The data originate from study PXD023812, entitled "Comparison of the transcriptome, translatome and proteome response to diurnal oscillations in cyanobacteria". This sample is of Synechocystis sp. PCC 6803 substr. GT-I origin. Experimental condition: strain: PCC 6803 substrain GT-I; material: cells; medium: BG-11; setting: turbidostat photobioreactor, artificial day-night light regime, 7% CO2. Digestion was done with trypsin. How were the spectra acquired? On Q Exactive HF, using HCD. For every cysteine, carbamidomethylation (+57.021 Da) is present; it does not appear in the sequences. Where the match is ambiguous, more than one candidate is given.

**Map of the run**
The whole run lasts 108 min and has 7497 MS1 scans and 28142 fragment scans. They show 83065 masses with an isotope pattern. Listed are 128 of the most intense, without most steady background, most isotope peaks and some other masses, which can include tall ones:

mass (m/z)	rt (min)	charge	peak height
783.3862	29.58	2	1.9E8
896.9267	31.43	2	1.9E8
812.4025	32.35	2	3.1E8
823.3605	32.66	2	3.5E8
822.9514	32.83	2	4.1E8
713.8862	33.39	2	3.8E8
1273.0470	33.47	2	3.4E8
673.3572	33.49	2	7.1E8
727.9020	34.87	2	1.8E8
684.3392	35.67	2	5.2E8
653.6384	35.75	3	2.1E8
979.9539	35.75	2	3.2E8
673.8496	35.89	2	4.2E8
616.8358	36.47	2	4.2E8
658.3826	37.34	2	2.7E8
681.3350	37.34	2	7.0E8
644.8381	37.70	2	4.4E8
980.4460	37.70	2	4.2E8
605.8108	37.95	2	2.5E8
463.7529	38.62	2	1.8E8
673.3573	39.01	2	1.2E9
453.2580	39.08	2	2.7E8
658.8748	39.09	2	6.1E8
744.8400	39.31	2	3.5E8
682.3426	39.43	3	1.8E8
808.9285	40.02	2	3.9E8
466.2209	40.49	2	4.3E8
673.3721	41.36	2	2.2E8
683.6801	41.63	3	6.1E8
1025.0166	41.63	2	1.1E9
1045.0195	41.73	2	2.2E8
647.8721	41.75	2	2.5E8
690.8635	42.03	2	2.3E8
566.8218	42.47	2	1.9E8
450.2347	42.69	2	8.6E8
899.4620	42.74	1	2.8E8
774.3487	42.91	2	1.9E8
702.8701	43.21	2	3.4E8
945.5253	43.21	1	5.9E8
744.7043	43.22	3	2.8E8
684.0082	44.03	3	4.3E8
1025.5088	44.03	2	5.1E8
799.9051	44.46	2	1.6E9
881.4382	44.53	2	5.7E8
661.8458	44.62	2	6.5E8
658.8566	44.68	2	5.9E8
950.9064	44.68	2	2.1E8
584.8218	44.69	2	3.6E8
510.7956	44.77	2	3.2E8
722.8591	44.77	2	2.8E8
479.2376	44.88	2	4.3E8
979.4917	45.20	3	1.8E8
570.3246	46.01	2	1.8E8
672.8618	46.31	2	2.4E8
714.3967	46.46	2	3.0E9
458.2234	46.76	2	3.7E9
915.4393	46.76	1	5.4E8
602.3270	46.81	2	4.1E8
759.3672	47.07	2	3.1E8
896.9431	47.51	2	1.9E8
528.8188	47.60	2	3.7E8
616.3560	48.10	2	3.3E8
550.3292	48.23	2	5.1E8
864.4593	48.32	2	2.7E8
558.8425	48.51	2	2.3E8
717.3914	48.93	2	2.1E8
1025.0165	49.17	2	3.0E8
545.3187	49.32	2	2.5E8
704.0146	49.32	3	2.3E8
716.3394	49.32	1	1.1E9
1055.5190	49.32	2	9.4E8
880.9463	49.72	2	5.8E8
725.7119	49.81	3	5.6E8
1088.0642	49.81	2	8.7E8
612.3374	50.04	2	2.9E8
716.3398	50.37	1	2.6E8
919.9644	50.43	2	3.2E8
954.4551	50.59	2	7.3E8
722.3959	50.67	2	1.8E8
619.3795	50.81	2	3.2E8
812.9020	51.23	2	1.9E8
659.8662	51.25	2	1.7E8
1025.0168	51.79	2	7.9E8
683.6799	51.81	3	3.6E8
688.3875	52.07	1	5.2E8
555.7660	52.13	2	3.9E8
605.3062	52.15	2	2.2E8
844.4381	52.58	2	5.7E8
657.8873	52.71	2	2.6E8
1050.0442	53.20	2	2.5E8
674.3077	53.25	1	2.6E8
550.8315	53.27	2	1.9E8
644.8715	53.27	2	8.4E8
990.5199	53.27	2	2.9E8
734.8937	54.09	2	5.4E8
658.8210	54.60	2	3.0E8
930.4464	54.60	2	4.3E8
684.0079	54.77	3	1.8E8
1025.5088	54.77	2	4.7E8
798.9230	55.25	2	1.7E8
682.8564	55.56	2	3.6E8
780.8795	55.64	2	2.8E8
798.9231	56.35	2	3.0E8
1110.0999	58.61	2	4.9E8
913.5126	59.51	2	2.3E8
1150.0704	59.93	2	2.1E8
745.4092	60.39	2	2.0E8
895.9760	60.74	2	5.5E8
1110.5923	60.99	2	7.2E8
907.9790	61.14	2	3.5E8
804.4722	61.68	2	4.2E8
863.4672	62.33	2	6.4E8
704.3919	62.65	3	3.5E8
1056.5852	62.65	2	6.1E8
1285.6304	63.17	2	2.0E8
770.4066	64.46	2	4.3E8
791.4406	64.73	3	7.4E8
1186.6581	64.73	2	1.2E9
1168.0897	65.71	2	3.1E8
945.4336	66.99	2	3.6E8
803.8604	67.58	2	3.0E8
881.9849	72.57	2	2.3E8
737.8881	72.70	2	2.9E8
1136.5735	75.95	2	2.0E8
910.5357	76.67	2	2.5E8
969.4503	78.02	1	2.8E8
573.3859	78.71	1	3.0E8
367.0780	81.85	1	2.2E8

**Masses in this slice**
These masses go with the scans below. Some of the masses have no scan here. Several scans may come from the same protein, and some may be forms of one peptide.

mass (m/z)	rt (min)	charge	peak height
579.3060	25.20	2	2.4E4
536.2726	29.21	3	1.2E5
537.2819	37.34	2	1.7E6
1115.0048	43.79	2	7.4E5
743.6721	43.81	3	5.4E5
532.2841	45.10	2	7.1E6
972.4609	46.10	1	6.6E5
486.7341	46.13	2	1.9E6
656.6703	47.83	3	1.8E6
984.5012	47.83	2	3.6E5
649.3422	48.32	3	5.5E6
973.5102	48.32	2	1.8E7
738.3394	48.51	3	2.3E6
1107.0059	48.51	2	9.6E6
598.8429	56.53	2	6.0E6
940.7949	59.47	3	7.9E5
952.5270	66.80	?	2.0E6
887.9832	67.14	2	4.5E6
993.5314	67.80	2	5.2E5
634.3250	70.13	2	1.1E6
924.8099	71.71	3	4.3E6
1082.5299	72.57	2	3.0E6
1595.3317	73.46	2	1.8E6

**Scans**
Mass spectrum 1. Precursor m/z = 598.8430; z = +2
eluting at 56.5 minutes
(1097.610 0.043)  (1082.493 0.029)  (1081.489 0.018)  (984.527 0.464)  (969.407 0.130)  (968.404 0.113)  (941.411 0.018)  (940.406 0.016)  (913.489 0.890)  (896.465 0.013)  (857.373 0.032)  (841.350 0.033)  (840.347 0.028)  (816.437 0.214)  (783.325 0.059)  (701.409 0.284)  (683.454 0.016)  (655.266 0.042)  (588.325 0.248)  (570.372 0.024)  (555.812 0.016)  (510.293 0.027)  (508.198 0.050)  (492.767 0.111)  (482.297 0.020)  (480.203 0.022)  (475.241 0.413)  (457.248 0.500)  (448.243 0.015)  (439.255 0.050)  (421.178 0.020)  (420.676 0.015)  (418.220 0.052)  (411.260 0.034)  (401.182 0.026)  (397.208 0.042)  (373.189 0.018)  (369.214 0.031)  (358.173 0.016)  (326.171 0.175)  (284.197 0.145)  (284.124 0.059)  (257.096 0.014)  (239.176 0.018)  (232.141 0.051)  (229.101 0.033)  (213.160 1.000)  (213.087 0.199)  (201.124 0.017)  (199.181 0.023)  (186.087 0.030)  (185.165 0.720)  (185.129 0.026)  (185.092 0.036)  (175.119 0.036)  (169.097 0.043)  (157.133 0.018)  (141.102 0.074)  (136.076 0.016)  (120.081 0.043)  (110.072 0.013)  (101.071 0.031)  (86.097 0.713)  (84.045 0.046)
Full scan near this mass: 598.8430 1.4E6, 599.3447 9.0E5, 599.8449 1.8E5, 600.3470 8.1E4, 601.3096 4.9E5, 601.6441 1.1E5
Putative IDs: {"VLAPDLLGWGR": "99%"}
Marked peaks:
immonium L/I 86.097
internal-AP-CO 141.102
internal-LA-CO 157.133
internal-AP 169.097
y1 175.119
internal-PD-CO 185.092
internal-LA 185.129
a2 185.165
internal-PD 213.087
b2 213.160
y2 232.141
internal-APD 284.124
b3 284.197
internal-PDL 326.171
internal-LAPD 397.208
y3 418.220
internal-PDLL 439.255
y8-H2O(2+) 448.243
y8(2+) 457.248
y4 475.241
y9(2+) 492.767
y5 588.325
y6 701.409
y7 816.437
y8-NH3 896.465
y8 913.489
y9 984.527
y10 1097.610

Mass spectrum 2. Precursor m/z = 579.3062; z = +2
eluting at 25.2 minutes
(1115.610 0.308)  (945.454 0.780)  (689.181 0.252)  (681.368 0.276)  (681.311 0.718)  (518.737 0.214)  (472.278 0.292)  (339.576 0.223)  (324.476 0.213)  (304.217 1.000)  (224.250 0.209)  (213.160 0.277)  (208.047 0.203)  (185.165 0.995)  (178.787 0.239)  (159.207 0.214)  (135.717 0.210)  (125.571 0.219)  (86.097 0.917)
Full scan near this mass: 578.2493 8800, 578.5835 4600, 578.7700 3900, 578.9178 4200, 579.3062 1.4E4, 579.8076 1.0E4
Putative IDs: {"VISGEEAPEVK": "60%"}
Marked peaks:
immonium L/I 86.097
a2 185.165
b2 213.160
y4 472.278
y9 945.454

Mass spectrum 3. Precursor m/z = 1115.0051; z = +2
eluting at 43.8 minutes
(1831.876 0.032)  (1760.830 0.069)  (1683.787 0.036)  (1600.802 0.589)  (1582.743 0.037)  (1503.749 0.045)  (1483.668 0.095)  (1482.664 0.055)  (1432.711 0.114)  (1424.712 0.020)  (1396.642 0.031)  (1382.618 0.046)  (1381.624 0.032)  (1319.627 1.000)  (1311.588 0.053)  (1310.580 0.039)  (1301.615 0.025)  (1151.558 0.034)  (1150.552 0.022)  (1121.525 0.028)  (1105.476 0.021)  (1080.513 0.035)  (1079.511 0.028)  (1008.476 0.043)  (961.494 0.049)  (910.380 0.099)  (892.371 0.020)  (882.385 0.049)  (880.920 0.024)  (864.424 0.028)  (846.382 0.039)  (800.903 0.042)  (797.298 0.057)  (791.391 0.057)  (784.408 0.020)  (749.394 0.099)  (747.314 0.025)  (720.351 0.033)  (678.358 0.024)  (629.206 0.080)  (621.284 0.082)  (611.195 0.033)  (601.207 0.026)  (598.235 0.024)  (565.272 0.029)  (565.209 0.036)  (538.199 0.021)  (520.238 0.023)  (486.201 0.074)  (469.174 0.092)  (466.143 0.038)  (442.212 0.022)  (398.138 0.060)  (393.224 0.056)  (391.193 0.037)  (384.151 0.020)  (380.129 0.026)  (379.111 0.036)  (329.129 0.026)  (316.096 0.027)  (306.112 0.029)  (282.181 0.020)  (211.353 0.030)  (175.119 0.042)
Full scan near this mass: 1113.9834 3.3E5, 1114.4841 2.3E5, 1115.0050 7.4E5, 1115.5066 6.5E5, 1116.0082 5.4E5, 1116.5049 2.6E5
Putative IDs: {"YSM(ox)ACPALPTCGLAVTESER": "99%"}
Marked peaks:
y1 175.119
internal-PAL 282.181
internal-SM(ox)A 306.112
internal-ACP 329.129
internal-M(ox)AC 379.111
b3-H2O 380.129
y3 391.193
b3 398.138
internal-CPAL 442.212
internal-SM(ox)AC 466.143
b4 469.174
y4 520.238
b5-CH4SO 565.209
a5 601.207
b5-H2O 611.195
y5 621.284
b5 629.206
y6 720.351
y7 791.391
b7 797.298
y15(2+) 800.903
b8-CH4SO 846.382
y16(2+) 880.920
a8 882.385
b8-H2O 892.371
b8 910.380
y9 961.494
y10 1121.525
y12-H2O 1301.615
y12 1319.627
y13 1432.711
y14 1503.749
y15 1600.802
y16 1760.830
y17 1831.876

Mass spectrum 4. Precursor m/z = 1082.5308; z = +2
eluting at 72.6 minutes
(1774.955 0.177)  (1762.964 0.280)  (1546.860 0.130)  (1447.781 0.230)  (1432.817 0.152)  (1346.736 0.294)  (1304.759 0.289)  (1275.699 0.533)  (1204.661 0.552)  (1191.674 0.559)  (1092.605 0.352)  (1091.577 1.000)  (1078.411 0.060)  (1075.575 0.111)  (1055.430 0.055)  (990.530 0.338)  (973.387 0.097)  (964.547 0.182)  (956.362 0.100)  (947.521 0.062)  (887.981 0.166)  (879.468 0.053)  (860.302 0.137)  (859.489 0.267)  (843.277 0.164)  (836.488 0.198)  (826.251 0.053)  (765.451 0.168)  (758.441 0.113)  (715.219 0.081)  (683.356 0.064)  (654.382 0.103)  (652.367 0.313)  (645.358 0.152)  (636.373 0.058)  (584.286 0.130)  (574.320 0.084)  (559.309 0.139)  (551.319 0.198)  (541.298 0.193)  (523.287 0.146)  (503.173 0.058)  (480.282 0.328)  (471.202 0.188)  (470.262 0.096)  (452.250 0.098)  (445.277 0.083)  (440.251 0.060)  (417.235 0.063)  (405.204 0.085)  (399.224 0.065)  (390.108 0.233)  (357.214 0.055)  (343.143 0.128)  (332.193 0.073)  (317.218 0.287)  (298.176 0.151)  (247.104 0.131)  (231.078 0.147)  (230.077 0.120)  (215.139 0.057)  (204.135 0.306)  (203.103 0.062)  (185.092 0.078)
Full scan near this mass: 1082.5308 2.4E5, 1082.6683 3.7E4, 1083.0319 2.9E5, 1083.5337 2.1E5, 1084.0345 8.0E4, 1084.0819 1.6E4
Putative IDs: {"DNCPMNQIVQQALTAYLGK": "99%"}
Marked peaks:
y2 204.135
internal-LT 215.139
b2 230.077
y3 317.218
internal-PMN 343.143
internal-ALTA 357.214
b3 390.108
internal-PMNQ 471.202
y4 480.282
internal-NCPM 503.173
y5 551.319
internal-PMNQI 584.286
y6 652.367
internal-PMNQIV 683.356
b6-NH3 715.219
y7 765.451
y8 836.488
b7-NH3 843.277
b7 860.302
y16-NH3(2+) 879.468
y16(2+) 887.981
y9-NH3 947.521
b8-NH3 956.362
y9 964.547
b8 973.387
b9-NH3 1055.430
y10-NH3 1075.575
y10 1092.605
y11 1191.674
y12 1304.759
y13 1432.817
y14 1546.860
y16 1774.955

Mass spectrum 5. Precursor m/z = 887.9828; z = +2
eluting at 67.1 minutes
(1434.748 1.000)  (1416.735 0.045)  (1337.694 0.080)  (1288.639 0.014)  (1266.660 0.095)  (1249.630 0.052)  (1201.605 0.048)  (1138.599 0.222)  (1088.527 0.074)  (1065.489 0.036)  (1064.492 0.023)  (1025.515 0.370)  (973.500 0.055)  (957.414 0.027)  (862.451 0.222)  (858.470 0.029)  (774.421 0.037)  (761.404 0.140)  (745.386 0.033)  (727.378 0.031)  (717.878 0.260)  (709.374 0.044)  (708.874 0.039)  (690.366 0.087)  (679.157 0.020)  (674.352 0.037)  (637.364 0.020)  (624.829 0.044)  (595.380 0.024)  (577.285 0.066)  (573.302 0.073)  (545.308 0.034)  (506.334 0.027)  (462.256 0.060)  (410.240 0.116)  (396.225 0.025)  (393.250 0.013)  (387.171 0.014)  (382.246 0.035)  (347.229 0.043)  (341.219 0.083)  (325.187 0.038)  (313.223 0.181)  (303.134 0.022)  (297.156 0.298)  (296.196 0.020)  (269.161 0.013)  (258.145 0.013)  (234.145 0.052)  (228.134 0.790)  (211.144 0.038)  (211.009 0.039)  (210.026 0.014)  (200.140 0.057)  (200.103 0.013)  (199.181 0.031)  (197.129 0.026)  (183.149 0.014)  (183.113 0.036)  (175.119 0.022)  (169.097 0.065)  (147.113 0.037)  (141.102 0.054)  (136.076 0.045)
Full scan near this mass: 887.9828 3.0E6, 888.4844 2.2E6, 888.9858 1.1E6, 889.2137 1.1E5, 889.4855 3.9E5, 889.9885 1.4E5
Putative IDs: {"GGLIPAQLYTALDDLSK": "99%"}
Marked peaks:
immonium Y 136.076
internal-PA-CO 141.102
y1 147.113
internal-PA 169.097
internal-IP-CO 183.149
internal-AQ 200.103
a3 200.140
internal-IP 211.144
b3 228.134
y2 234.145
internal-PAQ 297.156
a4 313.223
b4 341.219
y3 347.229
internal-IPAQ 410.240
y4 462.256
internal-PAQLY 573.302
y5 577.285
y11-H2O(2+) 624.829
b7 637.364
internal-PAQLYT 674.352
y6 690.366
y13-H2O(2+) 708.874
y13-H2O(2+) M+1 709.374
y13(2+) 717.878
y7 761.404
y14(2+) 774.421
y8 862.451
y9 1025.515
y10 1138.599
y11-NH3 1249.630
y11 1266.660
y12 1337.694
y13-H2O 1416.735
y13 1434.748

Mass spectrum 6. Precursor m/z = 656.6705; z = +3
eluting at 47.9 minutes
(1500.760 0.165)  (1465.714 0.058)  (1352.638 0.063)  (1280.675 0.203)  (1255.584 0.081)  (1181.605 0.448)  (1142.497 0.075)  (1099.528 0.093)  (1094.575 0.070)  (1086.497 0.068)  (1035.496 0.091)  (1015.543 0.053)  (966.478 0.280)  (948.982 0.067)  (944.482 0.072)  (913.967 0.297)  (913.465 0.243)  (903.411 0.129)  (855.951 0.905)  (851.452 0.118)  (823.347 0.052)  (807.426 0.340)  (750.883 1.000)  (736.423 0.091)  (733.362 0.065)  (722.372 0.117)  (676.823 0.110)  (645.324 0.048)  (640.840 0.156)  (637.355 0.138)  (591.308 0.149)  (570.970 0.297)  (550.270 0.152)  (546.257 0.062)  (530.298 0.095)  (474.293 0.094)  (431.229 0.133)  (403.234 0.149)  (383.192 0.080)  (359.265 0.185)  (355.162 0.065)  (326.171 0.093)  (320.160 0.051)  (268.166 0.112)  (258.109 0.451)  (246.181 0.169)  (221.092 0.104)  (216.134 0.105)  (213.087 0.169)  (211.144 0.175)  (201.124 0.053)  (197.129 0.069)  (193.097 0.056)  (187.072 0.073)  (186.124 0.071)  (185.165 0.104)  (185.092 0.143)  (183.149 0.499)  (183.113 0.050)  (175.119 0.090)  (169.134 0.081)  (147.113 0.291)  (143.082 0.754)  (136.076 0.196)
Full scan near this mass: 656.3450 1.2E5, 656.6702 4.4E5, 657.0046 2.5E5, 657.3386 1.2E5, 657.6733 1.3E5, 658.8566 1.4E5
Putative IDs: {"AADPIGYVSKDDVYDLVK": "99%"}
Marked peaks:
immonium Y 136.076
b2 143.082
y1 147.113
internal-PI-CO 183.149
internal-DP-CO 185.092
internal-AD 187.072
internal-GY-CO 193.097
internal-PI 211.144
internal-DP 213.087
internal-SK 216.134
internal-GY 221.092
y2 246.181
b3 258.109
internal-PIG 268.166
internal-GYV 320.160
internal-DPI 326.171
b4 355.162
y3 359.265
internal-DPIG 383.192
internal-PIGY 431.229
y4 474.293
internal-PIGYV 530.298
b11-H2O(2+) 550.270
y15(3+) 570.970
y10(2+) 591.308
y5 637.355
y11(2+) 640.840
y12(2+) 722.372
y6 736.423
y13(2+) 750.883
y14(2+) 807.426
y7 851.452
y15(2+) 855.951
y16(2+) 913.465
y16(2+) M+1 913.967
y17(2+) 948.982
y8 966.478
y9 1094.575
y10 1181.605
y11 1280.675
y13 1500.760

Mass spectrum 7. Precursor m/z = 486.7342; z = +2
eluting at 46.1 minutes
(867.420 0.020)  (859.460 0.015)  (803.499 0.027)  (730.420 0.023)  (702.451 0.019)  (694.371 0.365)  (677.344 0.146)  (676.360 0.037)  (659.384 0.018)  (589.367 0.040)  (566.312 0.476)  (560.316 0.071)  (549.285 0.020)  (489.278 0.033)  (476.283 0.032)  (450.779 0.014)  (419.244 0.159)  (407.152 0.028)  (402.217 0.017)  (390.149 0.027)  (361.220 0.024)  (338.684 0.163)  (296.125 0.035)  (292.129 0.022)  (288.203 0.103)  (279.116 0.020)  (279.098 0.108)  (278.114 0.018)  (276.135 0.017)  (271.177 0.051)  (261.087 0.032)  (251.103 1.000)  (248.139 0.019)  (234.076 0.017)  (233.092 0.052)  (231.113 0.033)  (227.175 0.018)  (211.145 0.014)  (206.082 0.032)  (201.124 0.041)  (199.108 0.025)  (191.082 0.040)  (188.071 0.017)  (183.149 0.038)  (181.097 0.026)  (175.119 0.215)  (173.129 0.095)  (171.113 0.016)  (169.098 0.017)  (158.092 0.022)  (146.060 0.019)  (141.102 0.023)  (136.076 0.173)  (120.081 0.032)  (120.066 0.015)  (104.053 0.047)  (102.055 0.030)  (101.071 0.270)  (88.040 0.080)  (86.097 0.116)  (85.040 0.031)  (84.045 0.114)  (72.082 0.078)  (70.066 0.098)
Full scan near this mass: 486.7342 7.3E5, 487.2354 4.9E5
Putative IDs: {"DYQFMLR": "99%"}
Marked peaks:
immonium Q-NH3 84.045
immonium L/I 86.097
a1 88.040
immonium Q 101.071
immonium M 104.053
immonium F 120.081
immonium Y 136.076
y1-NH3 158.092
y1 175.119
internal-QF-CO 248.139
a2 251.103
b2-H2O 261.087
y2-NH3 271.177
internal-QF 276.135
b2 279.098
internal-FM 279.116
y2 288.203
internal-YQ 292.129
y3-NH3 402.217
b3 407.152
y3 419.244
y4-NH3 549.285
y4 566.312
y5-NH3 677.344
y5 694.371

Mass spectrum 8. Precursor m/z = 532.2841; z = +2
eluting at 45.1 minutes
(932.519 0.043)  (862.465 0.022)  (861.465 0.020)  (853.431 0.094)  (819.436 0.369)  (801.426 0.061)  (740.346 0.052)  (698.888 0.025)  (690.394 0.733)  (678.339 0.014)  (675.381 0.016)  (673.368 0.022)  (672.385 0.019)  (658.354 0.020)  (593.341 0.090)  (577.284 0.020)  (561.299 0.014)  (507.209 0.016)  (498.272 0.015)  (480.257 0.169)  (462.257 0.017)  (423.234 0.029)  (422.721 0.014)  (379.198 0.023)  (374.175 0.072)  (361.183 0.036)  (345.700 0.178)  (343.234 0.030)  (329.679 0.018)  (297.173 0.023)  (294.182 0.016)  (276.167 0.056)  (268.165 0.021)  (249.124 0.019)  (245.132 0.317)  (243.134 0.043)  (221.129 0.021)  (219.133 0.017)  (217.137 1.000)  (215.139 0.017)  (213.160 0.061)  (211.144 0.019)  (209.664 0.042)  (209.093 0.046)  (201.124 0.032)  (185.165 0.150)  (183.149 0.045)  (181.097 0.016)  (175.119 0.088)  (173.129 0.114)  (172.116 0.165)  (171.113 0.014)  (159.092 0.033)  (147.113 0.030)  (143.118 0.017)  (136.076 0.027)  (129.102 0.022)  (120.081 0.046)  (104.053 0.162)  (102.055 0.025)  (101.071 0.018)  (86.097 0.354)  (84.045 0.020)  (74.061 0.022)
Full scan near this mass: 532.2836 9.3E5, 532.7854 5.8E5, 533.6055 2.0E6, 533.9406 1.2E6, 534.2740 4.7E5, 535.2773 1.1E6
Putative IDs: {"MIEPLGFTR": "99%"}
Marked peaks:
immonium T 74.061
immonium E-H2O 84.045
immonium L/I 86.097
immonium E 102.055
immonium M 104.053
immonium F 120.081
internal-LG-CO 143.118
internal-LG 171.113
y1 175.119
internal-PL-CO 183.149
internal-PL 211.144
internal-IE-CO 215.139
a2 217.137
internal-FT-CO 221.129
internal-IE 243.134
b2 245.132
internal-FT 249.124
internal-PLG 268.165
y2 276.167
y5(2+) 297.173
y6(2+) 345.700
b3 374.175
y3 423.234
y4 480.257
y5 593.341
y6-H2O 672.385
y6-NH3 673.368
y6 690.394
y7-H2O 801.426
y7 819.436
y8 932.519

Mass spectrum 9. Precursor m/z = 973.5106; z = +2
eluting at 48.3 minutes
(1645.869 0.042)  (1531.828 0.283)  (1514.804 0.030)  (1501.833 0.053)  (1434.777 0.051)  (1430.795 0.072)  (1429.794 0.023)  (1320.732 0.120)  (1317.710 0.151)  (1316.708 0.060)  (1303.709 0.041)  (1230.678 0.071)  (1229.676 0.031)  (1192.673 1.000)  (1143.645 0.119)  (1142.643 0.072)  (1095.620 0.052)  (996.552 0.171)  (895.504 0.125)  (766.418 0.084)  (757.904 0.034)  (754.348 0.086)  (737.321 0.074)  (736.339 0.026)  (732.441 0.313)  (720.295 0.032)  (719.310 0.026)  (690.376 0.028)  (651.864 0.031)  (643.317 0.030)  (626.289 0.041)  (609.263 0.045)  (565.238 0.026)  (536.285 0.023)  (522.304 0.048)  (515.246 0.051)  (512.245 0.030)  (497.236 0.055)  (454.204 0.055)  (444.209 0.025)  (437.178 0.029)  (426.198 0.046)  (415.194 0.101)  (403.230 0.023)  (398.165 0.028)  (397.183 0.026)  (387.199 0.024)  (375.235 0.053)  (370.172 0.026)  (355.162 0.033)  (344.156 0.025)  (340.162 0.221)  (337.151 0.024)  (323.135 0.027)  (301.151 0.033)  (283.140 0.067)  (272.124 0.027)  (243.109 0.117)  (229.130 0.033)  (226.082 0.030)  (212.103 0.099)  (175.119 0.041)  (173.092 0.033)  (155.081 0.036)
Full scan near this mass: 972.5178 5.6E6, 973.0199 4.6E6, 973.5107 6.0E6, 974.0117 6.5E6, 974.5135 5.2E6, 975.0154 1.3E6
Putative IDs: {"ATQNPNQPVTYPIFTVR": "99%"}
Marked peaks:
b2-H2O 155.081
b2 173.092
y1 175.119
internal-NP 212.103
internal-QN 243.109
b3-H2O 283.140
b3 301.151
internal-QNP 340.162
internal-TQN 344.156
y3 375.235
a4 387.199
b4-H2O 397.183
b4-NH3 398.165
b4 415.194
internal-QNPN 454.204
b5 512.245
y4 522.304
internal-PNQPV 536.285
b6-NH3 609.263
b6 626.289
y11-H2O(2+) 651.864
y6 732.441
b7-H2O 736.339
b7-NH3 737.321
b7 754.348
y13-NH3(2+) 757.904
y13(2+) 766.418
y7 895.504
y8 996.552
y9 1095.620
y10 1192.673
y11-NH3 1303.709
y11 1320.732
y12 1434.777
y13-NH3 1514.804
y13 1531.828
y14 1645.869

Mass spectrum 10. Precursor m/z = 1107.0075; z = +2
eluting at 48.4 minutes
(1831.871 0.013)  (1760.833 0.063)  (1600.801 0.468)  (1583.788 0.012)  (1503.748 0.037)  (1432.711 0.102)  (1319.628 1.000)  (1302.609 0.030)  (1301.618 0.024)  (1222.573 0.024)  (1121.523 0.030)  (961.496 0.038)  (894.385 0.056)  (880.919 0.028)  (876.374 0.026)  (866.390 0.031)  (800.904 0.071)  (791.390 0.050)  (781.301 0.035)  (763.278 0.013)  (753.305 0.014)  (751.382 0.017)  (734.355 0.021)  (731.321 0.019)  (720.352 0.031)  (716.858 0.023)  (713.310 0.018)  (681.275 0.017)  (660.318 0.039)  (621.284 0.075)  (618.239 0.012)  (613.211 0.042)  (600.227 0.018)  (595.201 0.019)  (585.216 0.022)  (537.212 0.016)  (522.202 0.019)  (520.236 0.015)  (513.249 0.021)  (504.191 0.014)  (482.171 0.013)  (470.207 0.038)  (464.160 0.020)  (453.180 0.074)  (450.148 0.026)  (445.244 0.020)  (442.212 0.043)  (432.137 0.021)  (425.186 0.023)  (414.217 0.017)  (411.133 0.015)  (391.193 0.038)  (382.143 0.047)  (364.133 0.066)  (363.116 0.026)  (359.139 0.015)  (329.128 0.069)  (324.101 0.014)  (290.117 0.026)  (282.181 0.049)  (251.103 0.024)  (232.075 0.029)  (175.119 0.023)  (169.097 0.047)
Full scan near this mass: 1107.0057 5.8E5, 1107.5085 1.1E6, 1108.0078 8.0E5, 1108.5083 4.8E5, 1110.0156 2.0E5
Relative to scan 3, this peptide measures about 16.00 Da lighter. Recurring here: scan 3's y12, y13, y14, y15, y15(2+), y16, y16(2+) and y17. Moved by the same mass: scan 3's b3 to 382.143, b4 to 453.180, b5 to 613.211, b7 to 781.301, b8 to 894.385.
Putative IDs: {"YSMACPALPTCGLAVTESER": "99%"}
Marked peaks:
internal-PA 169.097
y1 175.119
internal-AC 232.075
b2 251.103
internal-PAL 282.181
internal-SMA 290.117
internal-ACP 329.128
internal-PTC 359.139
internal-MAC 363.116
b3-H2O 364.133
b3 382.143
y3 391.193
a4 425.186
internal-CPAL 442.212
internal-SMAC 450.148
b4 453.180
y4 520.236
a5 585.216
b5-H2O 595.201
b5 613.211
y5 621.284
y12(2+) 660.318
y13(2+) 716.858
y6 720.352
a7 753.305
b7 781.301
y7 791.390
y15(2+) 800.904
a8 866.390
b8-H2O 876.374
y16(2+) 880.919
b8 894.385
y9 961.496
y10 1121.523
y11 1222.573
y12-H2O 1301.618
y12-NH3 1302.609
y12 1319.628
y13 1432.711
y14 1503.748
y15-NH3 1583.788
y15 1600.801
y16 1760.833
y17 1831.871

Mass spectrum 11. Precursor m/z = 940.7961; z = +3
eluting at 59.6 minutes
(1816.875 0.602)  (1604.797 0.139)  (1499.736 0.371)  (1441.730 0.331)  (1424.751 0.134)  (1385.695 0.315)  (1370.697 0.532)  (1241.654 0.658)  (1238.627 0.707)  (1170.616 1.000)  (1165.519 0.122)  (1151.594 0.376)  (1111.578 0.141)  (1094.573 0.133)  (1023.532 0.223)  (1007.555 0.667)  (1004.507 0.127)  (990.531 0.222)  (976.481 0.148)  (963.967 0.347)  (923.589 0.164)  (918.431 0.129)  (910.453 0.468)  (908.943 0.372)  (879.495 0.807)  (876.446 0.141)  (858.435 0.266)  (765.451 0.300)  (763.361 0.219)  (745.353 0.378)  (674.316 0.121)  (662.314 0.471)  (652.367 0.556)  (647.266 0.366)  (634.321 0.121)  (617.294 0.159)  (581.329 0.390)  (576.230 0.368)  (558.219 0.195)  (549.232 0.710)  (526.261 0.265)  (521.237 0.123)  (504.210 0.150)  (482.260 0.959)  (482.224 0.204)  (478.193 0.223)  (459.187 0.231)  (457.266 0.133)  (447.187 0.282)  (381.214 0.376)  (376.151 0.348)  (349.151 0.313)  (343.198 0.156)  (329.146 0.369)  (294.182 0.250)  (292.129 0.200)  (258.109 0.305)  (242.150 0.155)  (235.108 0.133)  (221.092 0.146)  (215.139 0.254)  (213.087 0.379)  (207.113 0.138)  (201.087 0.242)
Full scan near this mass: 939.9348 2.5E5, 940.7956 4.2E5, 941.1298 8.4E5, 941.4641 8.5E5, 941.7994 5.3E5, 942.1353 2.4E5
Putative IDs: {"GYQEAITLQPDYAEAYQNLAVTSFK": "99%"}
Marked peaks:
internal-EA 201.087
internal-YA-CO 207.113
internal-PD 213.087
internal-IT 215.139
b2 221.092
internal-YA 235.108
internal-LQ 242.150
internal-QE 258.109
internal-YQ 292.129
y2 294.182
internal-QEA 329.146
internal-TLQ 343.198
b3 349.151
internal-PDY 376.151
y3 381.214
internal-PDYA 447.187
b4 478.193
y4 482.260
internal-QPDY 504.210
a5 521.237
b5 549.232
internal-PDYAE 576.230
y5 581.329
a6 634.321
internal-PDYAEA 647.266
y6 652.367
b6 662.314
b7-H2O 745.353
b7 763.361
y7 765.451
b8-H2O 858.435
b8 876.446
y8 879.495
y16(2+) 908.943
y17-H2O(2+) 963.967
y9-NH3 990.531
b9 1004.507
y9 1007.555
y10 1170.616
y11 1241.654
y12 1370.697
y13 1441.730
y14 1604.797
y16 1816.875

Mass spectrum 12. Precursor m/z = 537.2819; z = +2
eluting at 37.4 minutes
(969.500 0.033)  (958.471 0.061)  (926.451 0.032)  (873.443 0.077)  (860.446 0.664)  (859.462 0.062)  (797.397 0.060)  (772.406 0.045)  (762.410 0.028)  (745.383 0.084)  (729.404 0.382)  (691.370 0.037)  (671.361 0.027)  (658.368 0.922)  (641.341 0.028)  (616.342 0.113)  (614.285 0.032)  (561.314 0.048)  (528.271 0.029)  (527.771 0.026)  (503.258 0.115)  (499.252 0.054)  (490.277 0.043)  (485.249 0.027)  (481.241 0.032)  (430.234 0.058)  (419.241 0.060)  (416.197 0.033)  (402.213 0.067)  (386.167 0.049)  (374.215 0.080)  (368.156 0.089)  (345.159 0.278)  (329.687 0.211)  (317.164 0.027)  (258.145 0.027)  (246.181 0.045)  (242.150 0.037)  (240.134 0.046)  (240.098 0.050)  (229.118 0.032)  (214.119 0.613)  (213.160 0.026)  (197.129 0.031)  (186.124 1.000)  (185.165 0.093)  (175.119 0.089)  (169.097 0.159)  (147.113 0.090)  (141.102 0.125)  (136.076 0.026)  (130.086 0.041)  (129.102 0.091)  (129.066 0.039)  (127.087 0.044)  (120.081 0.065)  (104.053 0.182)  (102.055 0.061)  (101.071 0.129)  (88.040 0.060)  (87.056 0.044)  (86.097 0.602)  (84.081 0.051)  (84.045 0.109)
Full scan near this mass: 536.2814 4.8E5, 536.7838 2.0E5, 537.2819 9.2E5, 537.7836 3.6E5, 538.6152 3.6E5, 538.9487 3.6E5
Putative IDs: {"NVMAPAAPFR": "99%"}
Marked peaks:
a1 87.056
immonium M 104.053
immonium F 120.081
internal-AP-CO 141.102
internal-AP 169.097
y1 175.119
a2 186.124
b2 214.119
internal-APA 240.134
a3 317.164
y6(2+) 329.687
b3 345.159
y3-NH3 402.213
b4 416.197
y3 419.241
y4 490.277
y5 561.314
y6-NH3 641.341
y6 658.368
y7 729.404
y8 860.446
Probably mixed in: EQQILQGAELEAQR (3+), giving y3 374.215, b3 386.167, b4 499.252, y4 503.258, y5 616.342, y6 745.383, y8 873.443

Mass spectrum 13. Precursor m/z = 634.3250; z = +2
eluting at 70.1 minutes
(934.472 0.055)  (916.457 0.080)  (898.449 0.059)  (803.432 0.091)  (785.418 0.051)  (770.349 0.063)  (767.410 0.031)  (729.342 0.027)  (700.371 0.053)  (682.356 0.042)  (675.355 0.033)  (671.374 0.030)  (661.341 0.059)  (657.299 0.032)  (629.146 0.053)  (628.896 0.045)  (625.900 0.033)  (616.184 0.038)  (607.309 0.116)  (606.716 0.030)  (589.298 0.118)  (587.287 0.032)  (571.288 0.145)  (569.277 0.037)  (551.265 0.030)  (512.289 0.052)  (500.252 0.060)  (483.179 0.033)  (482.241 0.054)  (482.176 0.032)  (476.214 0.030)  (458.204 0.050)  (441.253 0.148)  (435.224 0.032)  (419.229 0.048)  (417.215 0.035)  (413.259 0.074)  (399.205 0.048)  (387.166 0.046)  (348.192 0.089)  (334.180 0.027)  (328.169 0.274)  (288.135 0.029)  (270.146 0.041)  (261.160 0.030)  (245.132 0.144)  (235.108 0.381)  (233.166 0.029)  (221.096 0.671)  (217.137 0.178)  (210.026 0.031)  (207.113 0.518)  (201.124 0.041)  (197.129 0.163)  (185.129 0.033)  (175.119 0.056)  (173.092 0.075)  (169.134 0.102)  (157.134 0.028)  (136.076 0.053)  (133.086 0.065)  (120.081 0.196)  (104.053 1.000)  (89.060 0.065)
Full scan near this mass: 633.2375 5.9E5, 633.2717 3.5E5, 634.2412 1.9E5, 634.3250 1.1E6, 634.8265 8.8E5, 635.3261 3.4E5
Putative IDs: {"SFLSTAPVMIMA": "99%"}
Marked peaks:
immonium M 104.053
immonium F 120.081
internal-PV-CO 169.134
internal-TA 173.092
internal-PV 197.129
internal-LS 201.124
a2 207.113
internal-MI-CO 217.137
y2 221.096
internal-FL-CO 233.166
b2 235.108
internal-MI 245.132
internal-FL 261.160
internal-TAP 270.146
internal-PVM 328.169
y3 334.180
b3 348.192
internal-APVM 399.205
b4-H2O 417.215
b4 435.224
internal-PVMI 441.253
b6-H2O 589.298
b6 607.309
y6 661.341
b8-H2O 785.418
b8 803.432
b9-H2O 916.457
b9 934.472

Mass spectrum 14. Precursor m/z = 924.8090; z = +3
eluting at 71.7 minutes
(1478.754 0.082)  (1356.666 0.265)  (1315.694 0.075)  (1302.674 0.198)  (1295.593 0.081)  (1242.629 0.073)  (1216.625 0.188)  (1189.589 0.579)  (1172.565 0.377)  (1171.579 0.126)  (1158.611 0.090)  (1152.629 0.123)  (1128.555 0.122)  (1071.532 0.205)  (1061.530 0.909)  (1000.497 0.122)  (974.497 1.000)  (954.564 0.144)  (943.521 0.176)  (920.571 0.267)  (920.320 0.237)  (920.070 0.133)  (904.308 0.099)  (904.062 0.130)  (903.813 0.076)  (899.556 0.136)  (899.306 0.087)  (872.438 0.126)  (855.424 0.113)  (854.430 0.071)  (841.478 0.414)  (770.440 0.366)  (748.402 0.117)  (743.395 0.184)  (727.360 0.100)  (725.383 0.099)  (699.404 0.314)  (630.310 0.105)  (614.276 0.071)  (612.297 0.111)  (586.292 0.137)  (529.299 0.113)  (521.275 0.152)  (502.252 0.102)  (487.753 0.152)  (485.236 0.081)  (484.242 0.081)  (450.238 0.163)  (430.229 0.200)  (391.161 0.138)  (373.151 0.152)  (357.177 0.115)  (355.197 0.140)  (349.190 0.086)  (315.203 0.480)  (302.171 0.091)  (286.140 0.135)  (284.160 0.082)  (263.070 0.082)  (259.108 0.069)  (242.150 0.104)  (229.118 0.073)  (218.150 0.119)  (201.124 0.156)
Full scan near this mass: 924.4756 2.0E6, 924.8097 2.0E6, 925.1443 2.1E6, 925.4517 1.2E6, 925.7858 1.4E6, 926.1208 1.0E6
Putative IDs: {"SLTAEQLEQAGLDLLQSPENLATMAK isolated at M+1": "99%"}
Marked peaks:
b2 201.124
y2 218.150
internal-LD 229.118
internal-QL 242.150
b3-H2O 284.160
internal-GLD 286.140
b3 302.171
y3 349.190
b4-H2O 355.197
internal-ENL 357.177
y4 450.238
b5-H2O 484.242
y9(2+) 487.753
b5 502.252
y5 521.275
y11-H2O(2+) 586.292
b6-H2O 612.297
b6 630.310
b7-H2O 725.383
b7 743.395
y7 748.402
b8-H2O 854.430
b8 872.438
y9 974.497
b9 1000.497
y10 1061.530
b10 1071.532
b11 1128.555
y11-H2O 1171.579
y11-NH3 1172.565
y11 1189.589
y12 1302.674
b13 1356.666

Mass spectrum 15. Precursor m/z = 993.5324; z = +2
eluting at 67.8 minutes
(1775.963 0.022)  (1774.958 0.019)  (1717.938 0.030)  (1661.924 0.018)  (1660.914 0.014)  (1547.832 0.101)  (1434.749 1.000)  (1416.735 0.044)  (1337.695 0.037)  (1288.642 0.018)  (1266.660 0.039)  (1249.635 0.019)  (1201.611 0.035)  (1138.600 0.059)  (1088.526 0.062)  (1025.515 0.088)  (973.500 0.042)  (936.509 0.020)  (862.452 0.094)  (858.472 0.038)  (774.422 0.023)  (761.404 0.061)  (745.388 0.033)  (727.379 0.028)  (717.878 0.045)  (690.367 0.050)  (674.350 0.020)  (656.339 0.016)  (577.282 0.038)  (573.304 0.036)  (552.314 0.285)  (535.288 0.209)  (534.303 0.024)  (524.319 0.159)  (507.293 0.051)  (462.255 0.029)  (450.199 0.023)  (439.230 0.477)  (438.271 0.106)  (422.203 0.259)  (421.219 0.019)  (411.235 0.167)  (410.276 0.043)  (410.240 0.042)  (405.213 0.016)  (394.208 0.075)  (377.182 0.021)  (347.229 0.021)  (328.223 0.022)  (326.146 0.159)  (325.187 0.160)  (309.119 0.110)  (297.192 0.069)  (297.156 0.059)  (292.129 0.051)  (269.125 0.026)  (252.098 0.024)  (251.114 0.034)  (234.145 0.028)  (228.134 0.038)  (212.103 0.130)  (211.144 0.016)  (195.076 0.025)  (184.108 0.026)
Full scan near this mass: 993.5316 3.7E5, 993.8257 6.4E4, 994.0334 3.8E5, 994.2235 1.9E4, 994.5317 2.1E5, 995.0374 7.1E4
Against scan 5, the neutral mass is about 211.10 Da heavier. Shared peaks include scan 5's y8, y9, y10, y11, y12, y13, y13(2+) and y14(2+). Moved by the same mass: scan 5's b3 to 439.230 (b5 here), b4 to 552.314 (b6 here).
Putative IDs: {"NPGGLIPAQLYTALDDLSK": "99%"}
Marked peaks:
a2 184.108
b2-NH3 195.076
internal-IP 211.144
b2 212.103
internal-GGL 228.134
y2 234.145
b3-H2O 251.114
b3-NH3 252.098
b3 269.125
internal-PAQ 297.156
b4-NH3 309.119
internal-PGGL 325.187
b4 326.146
y3 347.229
internal-QLY 405.213
internal-IPAQ 410.240
a5 411.235
b5-H2O 421.219
b5-NH3 422.203
internal-PGGLI 438.271
b5 439.230
y4 462.255
a6 524.319
b6-H2O 534.303
b6-NH3 535.288
b6 552.314
internal-PAQLY 573.304
y5 577.282
internal-PAQLYT 674.350
y6 690.367
y13(2+) 717.878
y7 761.404
y14(2+) 774.422
y8 862.452
y18(2+) 936.509
y9 1025.515
y10 1138.600
y11-NH3 1249.635
y11 1266.660
y12 1337.695
y13-H2O 1416.735
y13 1434.749
y14 1547.832
y15 1660.914
y15 M+1 1661.924
y16 1717.938
y17 1774.958
y17 M+1 1775.963

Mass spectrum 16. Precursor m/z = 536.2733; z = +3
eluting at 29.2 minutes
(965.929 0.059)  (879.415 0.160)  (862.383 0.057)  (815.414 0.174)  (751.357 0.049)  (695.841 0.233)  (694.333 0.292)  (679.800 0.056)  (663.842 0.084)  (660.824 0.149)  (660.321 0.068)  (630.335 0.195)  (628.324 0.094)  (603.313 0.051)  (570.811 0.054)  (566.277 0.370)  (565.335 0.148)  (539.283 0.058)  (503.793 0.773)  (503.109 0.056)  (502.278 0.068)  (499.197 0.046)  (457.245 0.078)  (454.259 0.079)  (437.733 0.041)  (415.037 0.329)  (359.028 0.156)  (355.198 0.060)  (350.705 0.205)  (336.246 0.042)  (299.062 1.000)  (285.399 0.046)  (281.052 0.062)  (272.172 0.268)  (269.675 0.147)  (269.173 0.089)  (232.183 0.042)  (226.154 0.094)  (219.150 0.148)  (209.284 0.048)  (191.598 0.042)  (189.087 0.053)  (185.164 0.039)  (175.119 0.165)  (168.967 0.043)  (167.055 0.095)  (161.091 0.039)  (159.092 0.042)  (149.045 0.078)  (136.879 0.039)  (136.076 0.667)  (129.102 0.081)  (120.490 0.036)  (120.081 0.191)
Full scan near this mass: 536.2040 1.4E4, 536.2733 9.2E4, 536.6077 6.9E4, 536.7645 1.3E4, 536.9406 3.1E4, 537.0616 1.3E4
Putative IDs: {"PKEPIYGQQFM(ox)PR": "99%"}
Marked peaks:
immonium F 120.081
immonium Y 136.076
y1 175.119
b2 226.154
y2 272.172
b3 355.198
b8(2+) 457.245
y4-CH4SO 502.278
b5 565.335
y4 566.277
y5-CH4SO 630.335
y5 694.333
y7-CH4SO 815.414
y7-NH3 862.383
y7 879.415

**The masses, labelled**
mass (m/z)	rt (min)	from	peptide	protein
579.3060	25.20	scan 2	VISGEEAPEVK (uncertain)	sir, if the peptide is right
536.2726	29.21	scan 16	PKEPIYGQQFM(ox)PR	sir
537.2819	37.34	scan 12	NVMAPAAPFR	sir
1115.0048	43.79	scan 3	YSM(ox)ACPALPTCGLAVTESER	sir
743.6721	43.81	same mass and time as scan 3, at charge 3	YSM(ox)ACPALPTCGLAVTESER	sir
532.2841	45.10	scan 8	MIEPLGFTR	Sll0553 protein (Q55390)
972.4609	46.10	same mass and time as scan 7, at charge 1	DYQFMLR	sir
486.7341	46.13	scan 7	DYQFMLR	sir
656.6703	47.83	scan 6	AADPIGYVSKDDVYDLVK	sir
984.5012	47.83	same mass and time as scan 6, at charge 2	AADPIGYVSKDDVYDLVK	sir
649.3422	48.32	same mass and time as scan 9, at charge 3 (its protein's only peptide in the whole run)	ATQNPNQPVTYPIFTVR	psbF (rests on one peptide)
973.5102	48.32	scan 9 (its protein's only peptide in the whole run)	ATQNPNQPVTYPIFTVR	psbF (rests on one peptide)
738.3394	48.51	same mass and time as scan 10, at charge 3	YSMACPALPTCGLAVTESER	sir
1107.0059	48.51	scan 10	YSMACPALPTCGLAVTESER	sir
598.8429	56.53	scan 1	VLAPDLLGWGR	Sll0553 protein (Q55390)
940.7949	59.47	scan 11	GYQEAITLQPDYAEAYQNLAVTSFK	Slr0626 protein (Q55870)
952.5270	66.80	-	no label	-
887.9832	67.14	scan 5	GGLIPAQLYTALDDLSK	sir
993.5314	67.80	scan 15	NPGGLIPAQLYTALDDLSK	sir
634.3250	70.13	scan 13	SFLSTAPVMIMA	psaJ
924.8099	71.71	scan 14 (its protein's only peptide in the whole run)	SLTAEQLEQAGLDLLQSPENLATMAK isolated at M+1	murG (rests on one peptide)
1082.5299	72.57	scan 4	DNCPMNQIVQQALTAYLGK	sir
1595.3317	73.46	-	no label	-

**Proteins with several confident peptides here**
- Scans 1 and 8: 2 peptides of Sll0553 protein (sll0553, Q55390). These scans cover residues 48-56 and 117-127 of its 345 residues.
- Scans 3, 4, 5, 6, 7, 10, 12, 15 and 16: 8 peptides of Sulfite reductase [ferredoxin] (sir, P72854). These scans cover residues 69-75, 78-96, 145-154, 215-227, 284-301, 447-466 and 617-635 of its 635 residues. Scan 2 may belong here too.